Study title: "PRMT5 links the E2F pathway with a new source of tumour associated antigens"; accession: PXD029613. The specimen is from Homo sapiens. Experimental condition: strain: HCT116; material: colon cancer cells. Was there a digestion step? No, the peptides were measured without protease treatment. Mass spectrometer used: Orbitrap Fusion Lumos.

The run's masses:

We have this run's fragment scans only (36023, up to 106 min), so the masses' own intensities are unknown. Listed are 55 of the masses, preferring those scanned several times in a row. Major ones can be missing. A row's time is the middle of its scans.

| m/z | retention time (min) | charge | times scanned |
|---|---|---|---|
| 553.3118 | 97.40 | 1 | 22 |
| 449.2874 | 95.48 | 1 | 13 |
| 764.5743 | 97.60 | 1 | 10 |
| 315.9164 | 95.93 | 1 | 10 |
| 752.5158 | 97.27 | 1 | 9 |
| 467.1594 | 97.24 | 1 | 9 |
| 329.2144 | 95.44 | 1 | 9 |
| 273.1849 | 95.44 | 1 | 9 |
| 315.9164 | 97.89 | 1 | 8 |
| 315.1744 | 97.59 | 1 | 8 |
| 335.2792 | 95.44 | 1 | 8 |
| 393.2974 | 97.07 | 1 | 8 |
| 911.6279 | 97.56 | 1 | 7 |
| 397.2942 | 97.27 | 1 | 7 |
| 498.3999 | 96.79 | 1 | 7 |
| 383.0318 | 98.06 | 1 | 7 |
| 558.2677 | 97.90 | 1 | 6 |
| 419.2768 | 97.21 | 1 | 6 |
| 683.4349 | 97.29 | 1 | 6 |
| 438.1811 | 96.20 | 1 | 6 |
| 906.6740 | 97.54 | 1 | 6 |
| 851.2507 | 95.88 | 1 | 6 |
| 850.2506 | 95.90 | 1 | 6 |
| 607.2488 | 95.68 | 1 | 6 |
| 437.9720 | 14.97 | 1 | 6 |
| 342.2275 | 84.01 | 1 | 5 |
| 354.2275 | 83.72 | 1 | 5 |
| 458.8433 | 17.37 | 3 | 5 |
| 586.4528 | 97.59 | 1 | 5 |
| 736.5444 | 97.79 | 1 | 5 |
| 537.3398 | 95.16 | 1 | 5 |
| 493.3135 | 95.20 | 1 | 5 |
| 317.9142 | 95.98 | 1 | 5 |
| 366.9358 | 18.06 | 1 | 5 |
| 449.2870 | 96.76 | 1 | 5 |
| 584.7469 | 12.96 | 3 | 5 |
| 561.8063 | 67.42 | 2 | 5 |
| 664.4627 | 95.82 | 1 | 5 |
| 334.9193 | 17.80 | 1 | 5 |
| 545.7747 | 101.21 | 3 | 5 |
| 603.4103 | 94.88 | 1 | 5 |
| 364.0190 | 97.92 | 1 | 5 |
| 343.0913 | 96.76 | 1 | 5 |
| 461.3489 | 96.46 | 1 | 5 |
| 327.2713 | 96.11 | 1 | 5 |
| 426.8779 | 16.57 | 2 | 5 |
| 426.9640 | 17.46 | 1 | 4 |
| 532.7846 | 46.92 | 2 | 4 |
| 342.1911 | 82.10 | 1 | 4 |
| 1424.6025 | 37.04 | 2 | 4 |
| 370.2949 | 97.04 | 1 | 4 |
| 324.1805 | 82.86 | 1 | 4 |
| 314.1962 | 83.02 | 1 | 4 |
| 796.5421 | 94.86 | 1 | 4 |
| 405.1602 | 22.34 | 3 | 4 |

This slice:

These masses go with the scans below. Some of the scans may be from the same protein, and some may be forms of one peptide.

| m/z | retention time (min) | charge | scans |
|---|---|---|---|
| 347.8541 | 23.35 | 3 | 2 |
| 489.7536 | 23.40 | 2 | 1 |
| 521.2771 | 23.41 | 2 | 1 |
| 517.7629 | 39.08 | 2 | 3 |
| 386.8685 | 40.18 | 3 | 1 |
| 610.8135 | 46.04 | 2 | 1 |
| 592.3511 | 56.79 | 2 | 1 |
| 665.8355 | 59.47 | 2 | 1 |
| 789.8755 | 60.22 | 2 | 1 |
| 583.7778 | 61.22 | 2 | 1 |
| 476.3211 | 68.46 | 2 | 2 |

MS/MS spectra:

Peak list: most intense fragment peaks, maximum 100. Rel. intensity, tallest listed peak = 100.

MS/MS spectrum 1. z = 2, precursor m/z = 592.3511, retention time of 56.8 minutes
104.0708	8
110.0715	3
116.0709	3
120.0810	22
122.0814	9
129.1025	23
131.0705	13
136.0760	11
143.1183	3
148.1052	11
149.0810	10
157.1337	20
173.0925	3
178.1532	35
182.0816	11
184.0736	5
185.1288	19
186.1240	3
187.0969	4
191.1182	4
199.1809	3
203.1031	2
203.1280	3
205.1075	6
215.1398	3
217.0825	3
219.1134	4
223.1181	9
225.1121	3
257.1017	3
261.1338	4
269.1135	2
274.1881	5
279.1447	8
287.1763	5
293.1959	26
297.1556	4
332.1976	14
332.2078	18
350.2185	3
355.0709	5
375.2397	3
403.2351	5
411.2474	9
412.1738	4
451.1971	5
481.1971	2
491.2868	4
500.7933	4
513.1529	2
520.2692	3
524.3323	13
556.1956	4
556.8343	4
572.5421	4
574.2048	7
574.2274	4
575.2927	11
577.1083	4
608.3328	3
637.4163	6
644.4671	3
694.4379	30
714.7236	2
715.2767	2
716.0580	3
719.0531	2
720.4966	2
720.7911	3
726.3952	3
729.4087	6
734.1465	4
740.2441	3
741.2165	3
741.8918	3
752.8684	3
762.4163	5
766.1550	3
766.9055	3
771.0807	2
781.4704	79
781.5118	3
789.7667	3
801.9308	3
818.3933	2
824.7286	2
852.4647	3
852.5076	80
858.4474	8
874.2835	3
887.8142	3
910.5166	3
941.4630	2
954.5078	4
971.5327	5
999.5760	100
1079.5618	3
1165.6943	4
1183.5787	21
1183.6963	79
Matched peaks: 274.1881 [y2], 411.2474 [y3], 524.3323 [y4], 637.4163 [y5], 694.4379 [y6], 781.4704 [y7], 852.5076 [y8], 999.5760 [y9], 556.8343 [y10^2+], 185.1288 [b2], 332.1976 [b3], 403.2351 [b4], 910.5166 [b9], 491.2868 [y9-18^2+], 157.1337 [a2], 375.2397 [a4], 1183.6963 [precursor], 191.1182 [FA-28 internal], 219.1134 [FA internal], 110.0715 [immonium H], 120.0810 [immonium F]
Likeliest peptide: ALFASGLIHRV
Chance of being right: 99%
Protein: Dolichyl-diphosphooligosaccharide--protein glycosyltransferase subunit KCP2 (KRTCAP2, Q8N6L1)

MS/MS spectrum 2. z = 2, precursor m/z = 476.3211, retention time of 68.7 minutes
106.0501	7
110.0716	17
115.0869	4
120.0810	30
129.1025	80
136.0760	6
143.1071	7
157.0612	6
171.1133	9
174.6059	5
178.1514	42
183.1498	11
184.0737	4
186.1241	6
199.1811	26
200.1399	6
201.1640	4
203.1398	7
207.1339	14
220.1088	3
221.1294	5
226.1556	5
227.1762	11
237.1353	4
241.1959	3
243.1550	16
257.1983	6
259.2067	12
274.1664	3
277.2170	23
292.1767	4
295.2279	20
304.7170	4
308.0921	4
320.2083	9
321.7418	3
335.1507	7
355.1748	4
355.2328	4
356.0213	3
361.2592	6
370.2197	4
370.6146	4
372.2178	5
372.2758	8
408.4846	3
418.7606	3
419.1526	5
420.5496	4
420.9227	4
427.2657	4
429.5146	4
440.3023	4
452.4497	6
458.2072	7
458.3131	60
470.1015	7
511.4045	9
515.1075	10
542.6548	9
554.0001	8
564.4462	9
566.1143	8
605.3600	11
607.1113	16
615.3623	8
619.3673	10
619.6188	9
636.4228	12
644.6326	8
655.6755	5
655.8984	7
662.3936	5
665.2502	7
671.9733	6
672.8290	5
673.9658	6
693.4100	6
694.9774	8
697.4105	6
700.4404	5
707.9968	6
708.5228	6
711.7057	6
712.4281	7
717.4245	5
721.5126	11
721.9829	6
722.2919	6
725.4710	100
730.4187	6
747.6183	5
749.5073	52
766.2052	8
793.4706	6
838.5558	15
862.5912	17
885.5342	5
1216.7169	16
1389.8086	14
Matched peaks: no ion series assigned
Likeliest peptide: none found

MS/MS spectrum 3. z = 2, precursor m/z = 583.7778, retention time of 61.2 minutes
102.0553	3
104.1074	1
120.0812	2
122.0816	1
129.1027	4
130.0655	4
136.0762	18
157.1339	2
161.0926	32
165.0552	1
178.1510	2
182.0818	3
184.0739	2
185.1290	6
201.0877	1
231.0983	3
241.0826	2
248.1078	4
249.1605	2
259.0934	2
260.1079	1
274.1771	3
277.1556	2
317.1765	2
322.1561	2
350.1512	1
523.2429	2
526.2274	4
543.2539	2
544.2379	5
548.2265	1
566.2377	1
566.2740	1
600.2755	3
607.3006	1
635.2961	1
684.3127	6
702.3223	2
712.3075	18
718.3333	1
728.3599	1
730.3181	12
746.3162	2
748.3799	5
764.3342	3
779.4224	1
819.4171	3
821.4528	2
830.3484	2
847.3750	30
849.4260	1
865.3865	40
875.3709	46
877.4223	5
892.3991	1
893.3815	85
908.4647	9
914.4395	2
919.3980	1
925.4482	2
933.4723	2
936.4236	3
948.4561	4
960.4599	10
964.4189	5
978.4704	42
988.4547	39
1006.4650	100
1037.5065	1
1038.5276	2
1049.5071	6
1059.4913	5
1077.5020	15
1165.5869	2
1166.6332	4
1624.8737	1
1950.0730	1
Matched peaks: 161.0926 [y2], 274.1771 [y3], 779.4224 [y6], 908.4647 [y7], 1037.5065 [y8], 259.0934 [b2], 544.2379 [b4], 730.3181 [b5], 893.3815 [b6], 1006.4650 [b7], 1077.5020 [b8], 241.0826 [b2-18], 526.2274 [b4-18], 712.3075 [b5-18], 875.3709 [b6-18], 988.4547 [b7-18], 1059.4913 [b8-18], 102.0553 [a1], 231.0983 [a2], 702.3223 [a5], 865.3865 [a6], 978.4704 [a7], 1049.5071 [a8], 157.1339 [LA-28 internal], 185.1290 [LA internal], 249.1605 [YL-28 internal], 277.1556 [YL internal], 322.1561 [WY-28 internal], 350.1512 [WY internal], 635.2961 [ERWY internal], 136.0762 [immonium Y]
Likeliest peptide: EEERWYLAA
Chance of being right: 99%
Protein: StAR-related lipid transfer protein 3 (STARD3, Q14849)

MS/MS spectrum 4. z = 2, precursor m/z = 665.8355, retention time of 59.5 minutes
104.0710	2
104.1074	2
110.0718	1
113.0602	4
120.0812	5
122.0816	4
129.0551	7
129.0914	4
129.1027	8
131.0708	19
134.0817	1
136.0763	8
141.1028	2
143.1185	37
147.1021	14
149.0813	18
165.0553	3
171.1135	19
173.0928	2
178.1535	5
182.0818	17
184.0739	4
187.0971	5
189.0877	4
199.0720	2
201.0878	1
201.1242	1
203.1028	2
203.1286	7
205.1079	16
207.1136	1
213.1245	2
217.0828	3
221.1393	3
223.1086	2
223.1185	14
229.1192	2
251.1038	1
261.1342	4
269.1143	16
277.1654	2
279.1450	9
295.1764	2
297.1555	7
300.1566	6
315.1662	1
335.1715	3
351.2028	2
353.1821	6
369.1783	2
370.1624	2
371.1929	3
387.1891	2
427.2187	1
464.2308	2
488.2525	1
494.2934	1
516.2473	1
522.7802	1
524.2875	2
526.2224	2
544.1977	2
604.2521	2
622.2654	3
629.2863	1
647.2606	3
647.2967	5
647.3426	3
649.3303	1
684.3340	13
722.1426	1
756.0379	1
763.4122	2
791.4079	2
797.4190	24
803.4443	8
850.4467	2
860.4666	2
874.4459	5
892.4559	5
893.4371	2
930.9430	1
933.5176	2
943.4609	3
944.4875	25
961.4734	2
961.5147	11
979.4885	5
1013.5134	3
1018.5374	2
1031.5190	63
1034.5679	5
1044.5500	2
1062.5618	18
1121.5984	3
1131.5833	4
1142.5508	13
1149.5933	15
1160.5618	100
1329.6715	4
Matched peaks: 182.0818 [y1], 269.1143 [y2], 370.1624 [y3], 684.3340 [y6], 797.4190 [y7], 944.4875 [y8], 1031.5190 [y9], 1160.5618 [y10], 171.1135 [b2], 300.1566 [b3], 387.1891 [b4], 647.3426 [b6], 803.4443 [b7], 860.4666 [b8], 961.5147 [b9], 1062.5618 [b10], 1149.5933 [b11], 251.1038 [y2-18], 464.2308 [y8-17^2+], 1013.5134 [y9-18], 1142.5508 [y10-18], 369.1783 [b4-18], 516.2473 [b5-18], 1044.5500 [b10-18], 522.7802 [b10-18^2+], 1131.5833 [b11-18], 143.1185 [a2], 933.5176 [a9], 1034.5679 [a10], 1121.5984 [a11], 189.0877 [TS internal], 199.0720 [ES-18 internal], 201.1242 [VE-28 internal], 203.1028 [TT internal], 217.0828 [ES internal], 229.1192 [VE internal], 120.0812 [immonium F], 136.0763 [immonium Y]
Likeliest peptide: AVESFLRGTTSY
Chance of being right: 99%
Protein: Short transient receptor potential channel 4-associated protein (TRPC4AP, Q8TEL6)

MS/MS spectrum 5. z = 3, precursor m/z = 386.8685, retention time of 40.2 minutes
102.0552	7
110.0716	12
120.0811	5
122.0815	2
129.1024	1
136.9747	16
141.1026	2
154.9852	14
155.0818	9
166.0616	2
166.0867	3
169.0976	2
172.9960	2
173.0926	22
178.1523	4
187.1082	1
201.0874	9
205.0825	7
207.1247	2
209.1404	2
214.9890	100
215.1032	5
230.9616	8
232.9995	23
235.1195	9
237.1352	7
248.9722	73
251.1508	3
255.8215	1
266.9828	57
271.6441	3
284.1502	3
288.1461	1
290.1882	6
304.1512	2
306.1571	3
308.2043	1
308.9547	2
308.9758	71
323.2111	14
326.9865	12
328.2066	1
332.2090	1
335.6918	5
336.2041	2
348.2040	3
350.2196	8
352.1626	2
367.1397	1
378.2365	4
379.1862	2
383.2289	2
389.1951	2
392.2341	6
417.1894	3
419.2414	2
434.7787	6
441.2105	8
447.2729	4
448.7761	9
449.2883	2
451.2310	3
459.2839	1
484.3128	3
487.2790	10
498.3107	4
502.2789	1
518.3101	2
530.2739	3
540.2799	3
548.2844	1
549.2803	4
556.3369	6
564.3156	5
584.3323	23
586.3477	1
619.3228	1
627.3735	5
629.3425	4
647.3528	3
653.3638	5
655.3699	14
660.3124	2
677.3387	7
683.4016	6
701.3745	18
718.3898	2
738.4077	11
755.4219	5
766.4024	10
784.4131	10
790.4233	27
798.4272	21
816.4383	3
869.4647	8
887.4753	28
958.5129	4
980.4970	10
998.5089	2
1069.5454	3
Matched peaks: 205.0825 [y2], 304.1512 [y3], 441.2105 [y4], 540.2799 [y5], 653.3638 [y6], 790.4233 [y7], 887.4753 [y8], 958.5129 [y9], 201.0874 [b2], 619.3228 [b6], 718.3898 [b7], 1069.5454 [b10], 869.4647 [y8-18], 173.0926 [a2], 102.0552 [immonium E], 110.0716 [immonium H]
Likeliest peptide: AEAPHLVHVDA
Chance of being right: 99%
Protein: Alpha-L-iduronidase (IDUA, P35475)

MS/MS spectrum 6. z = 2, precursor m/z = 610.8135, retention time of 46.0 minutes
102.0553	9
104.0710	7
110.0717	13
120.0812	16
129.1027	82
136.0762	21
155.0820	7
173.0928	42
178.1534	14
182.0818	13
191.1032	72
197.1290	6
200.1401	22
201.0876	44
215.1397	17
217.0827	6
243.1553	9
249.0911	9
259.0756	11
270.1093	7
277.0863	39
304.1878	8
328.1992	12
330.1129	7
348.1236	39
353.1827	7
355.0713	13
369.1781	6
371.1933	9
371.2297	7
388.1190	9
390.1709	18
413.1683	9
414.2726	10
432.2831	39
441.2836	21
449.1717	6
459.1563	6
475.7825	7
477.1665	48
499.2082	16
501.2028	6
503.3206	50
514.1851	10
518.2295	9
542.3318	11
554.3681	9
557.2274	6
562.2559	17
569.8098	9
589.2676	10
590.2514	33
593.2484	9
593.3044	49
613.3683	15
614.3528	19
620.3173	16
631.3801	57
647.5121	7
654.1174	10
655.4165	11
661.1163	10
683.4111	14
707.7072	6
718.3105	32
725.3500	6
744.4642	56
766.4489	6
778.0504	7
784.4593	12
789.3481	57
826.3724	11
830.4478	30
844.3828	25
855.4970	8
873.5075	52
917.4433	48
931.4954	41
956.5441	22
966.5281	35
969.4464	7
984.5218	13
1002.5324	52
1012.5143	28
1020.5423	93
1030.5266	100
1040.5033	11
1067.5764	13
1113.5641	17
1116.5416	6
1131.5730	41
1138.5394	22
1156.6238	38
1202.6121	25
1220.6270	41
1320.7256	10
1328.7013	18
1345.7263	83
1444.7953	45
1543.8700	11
Matched peaks: 191.1032 [y2], 304.1878 [y3], 432.2831 [y4], 503.3206 [y5], 631.3801 [y6], 744.4642 [y7], 873.5075 [y8], 1020.5423 [y9], 201.0876 [b2], 348.1236 [b3], 477.1665 [b4], 590.2514 [b5], 718.3105 [b6], 789.3481 [b7], 917.4433 [b8], 1030.5266 [b9], 1131.5730 [b10], 414.2726 [y4-18], 243.1553 [y5-18^2+], 613.3683 [y6-18], 614.3528 [y6-17], 855.4970 [y8-18], 956.5441 [y9-64], 1002.5324 [y9-18], 330.1129 [b3-18], 413.1683 [b4-64], 459.1563 [b4-18], 725.3500 [b7-64], 966.5281 [b9-64], 1012.5143 [b9-18], 1067.5764 [b10-64], 1113.5641 [b10-18], 173.0928 [a2], 449.1717 [a4], 562.2559 [a5], 1220.6270 [precursor], 197.1290 [LT-18 internal], 200.1401 [AK internal], 215.1397 [LT internal], 249.0911 [EM(ox)-28 internal], 259.0756 [EM(ox)-18 internal], 277.0863 [EM(ox) internal], 328.1992 [QAK internal], 353.1827 [ELQ-18 internal], 371.1933 [ELQ internal], 390.1709 [M(ox)EL internal], 441.2836 [LQAK internal], 518.2295 [M(ox)ELQ internal], 102.0553 [immonium E]
Likeliest peptide: AEM(ox)ELQAKLTA
Chance of being right: 99%
Protein: Homeobox protein TGIF1 (TGIF1, Q15583)

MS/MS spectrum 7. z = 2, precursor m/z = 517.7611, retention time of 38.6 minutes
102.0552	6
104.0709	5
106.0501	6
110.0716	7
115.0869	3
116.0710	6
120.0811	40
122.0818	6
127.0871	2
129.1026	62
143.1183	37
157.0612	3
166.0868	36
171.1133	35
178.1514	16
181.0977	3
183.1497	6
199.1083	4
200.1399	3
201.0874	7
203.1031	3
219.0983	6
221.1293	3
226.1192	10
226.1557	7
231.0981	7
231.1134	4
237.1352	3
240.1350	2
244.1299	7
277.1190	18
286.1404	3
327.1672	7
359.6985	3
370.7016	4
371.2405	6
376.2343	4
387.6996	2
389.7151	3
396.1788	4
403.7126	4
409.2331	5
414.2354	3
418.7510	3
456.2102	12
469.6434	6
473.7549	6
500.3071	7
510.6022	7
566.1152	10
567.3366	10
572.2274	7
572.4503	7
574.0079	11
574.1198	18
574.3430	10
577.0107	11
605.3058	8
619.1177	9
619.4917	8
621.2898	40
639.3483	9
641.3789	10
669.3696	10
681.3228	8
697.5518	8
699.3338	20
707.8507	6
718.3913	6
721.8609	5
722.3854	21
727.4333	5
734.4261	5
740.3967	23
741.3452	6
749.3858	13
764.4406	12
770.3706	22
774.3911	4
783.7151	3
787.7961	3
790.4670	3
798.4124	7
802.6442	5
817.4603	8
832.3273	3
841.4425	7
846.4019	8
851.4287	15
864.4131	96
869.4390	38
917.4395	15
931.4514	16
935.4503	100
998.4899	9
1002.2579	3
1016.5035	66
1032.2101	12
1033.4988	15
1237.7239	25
Matched peaks: 166.0868 [y1], 396.1788 [y3], 621.2898 [y5], 749.3858 [y6], 864.4131 [y7], 935.4503 [y8], 171.1133 [b2], 286.1404 [b3], 414.2354 [b4], 639.3483 [b6], 740.3967 [b7], 370.7016 [b7^2+], 869.4390 [b8], 277.1190 [y2-18], 846.4019 [y7-18], 917.4395 [y8-18], 199.1083 [b4-17^2+], 722.3854 [b7-18], 851.4287 [b8-18], 143.1183 [a2], 841.4425 [a8], 203.1031 [TE-28 internal], 226.1192 [PQ internal], 226.1557 [KP internal], 231.0981 [TE internal], 244.1299 [DK internal], 327.1672 [PQT internal], 456.2102 [PQTE internal], 102.0552 [immonium E], 120.0811 [immonium F]
Likeliest peptide: VADKPQTEF
Chance of being right: 99%
Protein: Tripartite motif-containing protein 72 (TRIM72, Q6ZMU5)

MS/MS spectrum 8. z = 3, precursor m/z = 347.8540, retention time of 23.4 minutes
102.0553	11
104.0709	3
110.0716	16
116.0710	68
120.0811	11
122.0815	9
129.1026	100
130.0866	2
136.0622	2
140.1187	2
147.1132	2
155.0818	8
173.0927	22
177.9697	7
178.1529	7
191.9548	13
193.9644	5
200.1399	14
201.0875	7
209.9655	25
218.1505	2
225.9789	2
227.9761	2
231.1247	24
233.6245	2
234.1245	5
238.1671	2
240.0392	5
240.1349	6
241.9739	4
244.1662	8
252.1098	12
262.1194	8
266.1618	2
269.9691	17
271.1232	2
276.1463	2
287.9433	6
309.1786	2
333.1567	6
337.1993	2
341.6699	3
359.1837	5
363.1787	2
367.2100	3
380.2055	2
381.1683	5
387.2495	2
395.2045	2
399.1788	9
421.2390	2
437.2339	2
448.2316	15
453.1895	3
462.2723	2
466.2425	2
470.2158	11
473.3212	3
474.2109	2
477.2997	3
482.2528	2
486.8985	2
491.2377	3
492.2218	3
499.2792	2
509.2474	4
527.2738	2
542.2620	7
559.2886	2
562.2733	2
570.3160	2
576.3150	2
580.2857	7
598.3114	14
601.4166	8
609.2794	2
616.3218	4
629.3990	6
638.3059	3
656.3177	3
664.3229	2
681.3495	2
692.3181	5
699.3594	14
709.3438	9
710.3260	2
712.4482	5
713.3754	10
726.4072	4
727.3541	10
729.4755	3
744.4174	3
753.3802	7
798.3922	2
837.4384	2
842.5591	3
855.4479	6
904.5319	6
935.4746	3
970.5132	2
Matched peaks: 116.0710 [y1], 244.1662 [y2], 462.2723 [y4], 576.3150 [y5], 713.3754 [y6], 421.2390 [y7^2+], 970.5132 [y8], 201.0875 [b2], 466.2425 [b4], 233.6245 [b4^2+], 580.2857 [b5], 727.3541 [b6], 798.3922 [b7], 559.2886 [y5-17], 448.2316 [b4-18], 562.2733 [b5-18], 709.3438 [b6-18], 710.3260 [b6-17], 173.0927 [a2], 699.3594 [a6], 333.1567 [NFA internal], 380.2055 [KHN internal], 395.2045 [EKH internal], 399.1788 [HNF internal], 470.2158 [HNFA internal], 509.2474 [EKHN internal], 527.2738 [KHNF internal], 102.0553 [immonium E], 110.0716 [immonium H], 120.0811 [immonium F]
Likeliest peptide: AEKHNFAKP
Chance of being right: 99%
Protein: Probable tRNA(His) guanylyltransferase (THG1L, Q9NWX6)
Further peaks fit a co-eluting peptide: AELQKVRKA, charge 3, m/z 348.22; its peaks: 218.1505 [y2], 473.3212 [y4], 601.4166 [y5], 729.4755 [y6], 842.5591 [y7]

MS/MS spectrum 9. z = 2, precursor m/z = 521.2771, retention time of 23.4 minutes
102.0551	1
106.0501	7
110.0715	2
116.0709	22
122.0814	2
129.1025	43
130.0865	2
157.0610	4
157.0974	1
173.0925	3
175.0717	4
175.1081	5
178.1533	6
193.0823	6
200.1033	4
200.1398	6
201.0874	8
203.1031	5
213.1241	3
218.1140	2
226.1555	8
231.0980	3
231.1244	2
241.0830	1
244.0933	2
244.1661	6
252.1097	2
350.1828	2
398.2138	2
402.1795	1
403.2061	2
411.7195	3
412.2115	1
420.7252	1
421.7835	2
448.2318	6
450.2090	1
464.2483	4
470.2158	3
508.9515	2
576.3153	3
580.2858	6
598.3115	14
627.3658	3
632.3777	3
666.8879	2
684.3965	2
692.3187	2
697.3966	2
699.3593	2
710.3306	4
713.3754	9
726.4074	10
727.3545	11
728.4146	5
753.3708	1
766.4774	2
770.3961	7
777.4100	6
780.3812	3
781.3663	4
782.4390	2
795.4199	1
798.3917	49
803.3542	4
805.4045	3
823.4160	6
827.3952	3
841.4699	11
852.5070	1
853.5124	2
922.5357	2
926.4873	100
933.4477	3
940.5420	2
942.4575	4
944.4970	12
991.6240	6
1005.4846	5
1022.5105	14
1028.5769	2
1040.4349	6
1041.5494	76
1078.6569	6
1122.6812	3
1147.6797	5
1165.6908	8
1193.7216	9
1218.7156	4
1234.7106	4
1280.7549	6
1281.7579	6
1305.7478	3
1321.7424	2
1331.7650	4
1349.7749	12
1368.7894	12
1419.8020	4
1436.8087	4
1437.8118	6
The same neutral mass as scan 8, at another charge and at about the same time. Recurring here: scan 8's b2, b5, b6, b7, y1, y2, y5 and y6.
Matched peaks: 116.0709 [y1], 244.1661 [y2], 576.3153 [y5], 713.3754 [y6], 841.4699 [y7], 201.0874 [b2], 580.2858 [b5], 727.3545 [b6], 798.3917 [b7], 926.4873 [b8], 226.1555 [y2-18], 448.2318 [b4-18], 710.3306 [b6-17], 780.3812 [b7-18], 781.3663 [b7-17], 173.0925 [a2], 699.3593 [a6], 770.3961 [a7], 1041.5494 [precursor], 470.2158 [HNFA internal], 102.0551 [immonium E], 110.0715 [immonium H]
Likeliest peptide: AEKHNFAKP
Chance of being right: 99%
Protein: Probable tRNA(His) guanylyltransferase (THG1L, Q9NWX6)

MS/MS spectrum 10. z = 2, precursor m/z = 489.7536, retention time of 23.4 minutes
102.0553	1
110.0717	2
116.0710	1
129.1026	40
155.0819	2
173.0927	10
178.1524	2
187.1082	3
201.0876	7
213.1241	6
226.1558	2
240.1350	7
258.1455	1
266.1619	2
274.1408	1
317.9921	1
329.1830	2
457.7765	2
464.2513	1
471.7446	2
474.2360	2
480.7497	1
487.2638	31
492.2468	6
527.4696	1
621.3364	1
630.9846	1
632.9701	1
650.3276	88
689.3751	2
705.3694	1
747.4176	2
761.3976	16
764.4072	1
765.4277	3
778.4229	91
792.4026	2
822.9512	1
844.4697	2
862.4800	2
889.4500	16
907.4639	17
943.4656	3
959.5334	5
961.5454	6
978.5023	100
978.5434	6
Matched peaks: 187.1082 [y2], 274.1408 [y3], 487.2638 [y5], 650.3276 [y6], 778.4229 [y7], 907.4639 [y8], 201.0876 [b2], 329.1830 [b3], 492.2468 [b4], 705.3694 [b6], 792.4026 [b7], 889.4500 [b8], 761.3976 [y7-17], 474.2360 [b4-18], 173.0927 [a2], 464.2513 [a4], 764.4072 [a7], 480.7497 [precursor-18^2+], 978.5023 [precursor], 240.1350 [EK-18 internal], 258.1455 [EK internal], 102.0553 [immonium E]
Likeliest peptide: AEKYGRSPA
Chance of being right: 99%
Protein: Aldo-keto reductase family 1 member A1 (AKR1A1, P14550)

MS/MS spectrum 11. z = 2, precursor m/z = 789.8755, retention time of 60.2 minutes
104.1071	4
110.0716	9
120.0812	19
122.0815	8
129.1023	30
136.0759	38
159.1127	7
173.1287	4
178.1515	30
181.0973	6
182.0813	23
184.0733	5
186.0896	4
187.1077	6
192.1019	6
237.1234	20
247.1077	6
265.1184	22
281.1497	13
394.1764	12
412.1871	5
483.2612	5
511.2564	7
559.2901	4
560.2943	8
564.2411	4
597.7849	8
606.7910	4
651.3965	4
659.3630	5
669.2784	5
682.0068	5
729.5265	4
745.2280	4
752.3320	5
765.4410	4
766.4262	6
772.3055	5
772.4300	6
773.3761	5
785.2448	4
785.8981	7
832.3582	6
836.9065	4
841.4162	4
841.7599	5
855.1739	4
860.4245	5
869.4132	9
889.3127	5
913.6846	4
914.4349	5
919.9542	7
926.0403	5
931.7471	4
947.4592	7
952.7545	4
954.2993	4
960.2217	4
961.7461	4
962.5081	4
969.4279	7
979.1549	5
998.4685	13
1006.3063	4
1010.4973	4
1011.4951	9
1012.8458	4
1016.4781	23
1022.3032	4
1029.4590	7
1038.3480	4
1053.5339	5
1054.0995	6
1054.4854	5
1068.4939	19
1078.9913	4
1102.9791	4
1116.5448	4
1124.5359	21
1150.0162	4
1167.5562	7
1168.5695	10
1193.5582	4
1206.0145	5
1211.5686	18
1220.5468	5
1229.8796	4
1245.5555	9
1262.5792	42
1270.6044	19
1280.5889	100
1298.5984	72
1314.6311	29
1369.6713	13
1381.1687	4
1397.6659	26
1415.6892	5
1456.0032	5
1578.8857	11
Matched peaks: 182.0813 [y1], 281.1497 [y2], 969.4279 [y8], 1068.4939 [y9], 1167.5562 [y10], 1314.6311 [y11], 1415.6892 [y12], 265.1184 [b2], 412.1871 [b3], 511.2564 [b4], 766.4262 [b6], 1010.4973 [b8], 1124.5359 [b9], 1211.5686 [b10], 1298.5984 [b11], 1397.6659 [b12], 247.1077 [b2-18], 394.1764 [b3-18], 1193.5582 [b10-18], 1280.5889 [b11-18], 237.1234 [a2], 483.2612 [a4], 1270.6044 [a11], 1369.6713 [a12], 159.1127 [SV-28 internal], 187.1077 [SV internal], 120.0812 [immonium F], 136.0759 [immonium Y]
Likeliest peptide: YTFVVRDENSSVY
Chance of being right: 99%
Protein: Tubulin--tyrosine ligase (TTL, Q8NG68)

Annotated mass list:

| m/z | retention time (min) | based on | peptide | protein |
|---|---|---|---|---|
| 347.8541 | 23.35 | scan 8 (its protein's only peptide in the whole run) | AEKHNFAKP | THG1L (rests on one peptide) |
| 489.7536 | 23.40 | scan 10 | AEKYGRSPA | AKR1A1 |
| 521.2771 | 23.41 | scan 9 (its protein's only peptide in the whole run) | AEKHNFAKP | THG1L (rests on one peptide) |
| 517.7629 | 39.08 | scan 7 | VADKPQTEF | TRIM72 |
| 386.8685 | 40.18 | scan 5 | AEAPHLVHVDA | IDUA |
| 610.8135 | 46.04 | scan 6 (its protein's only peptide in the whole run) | AEM(ox)ELQAKLTA | TGIF1 (rests on one peptide) |
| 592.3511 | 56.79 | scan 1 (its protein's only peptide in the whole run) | ALFASGLIHRV | KRTCAP2 (rests on one peptide) |
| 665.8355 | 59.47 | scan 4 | AVESFLRGTTSY | TRPC4AP |
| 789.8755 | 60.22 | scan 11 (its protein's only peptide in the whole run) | YTFVVRDENSSVY | TTL (rests on one peptide) |
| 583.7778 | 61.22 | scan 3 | EEERWYLAA | STARD3 |
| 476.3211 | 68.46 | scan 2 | unknown | - |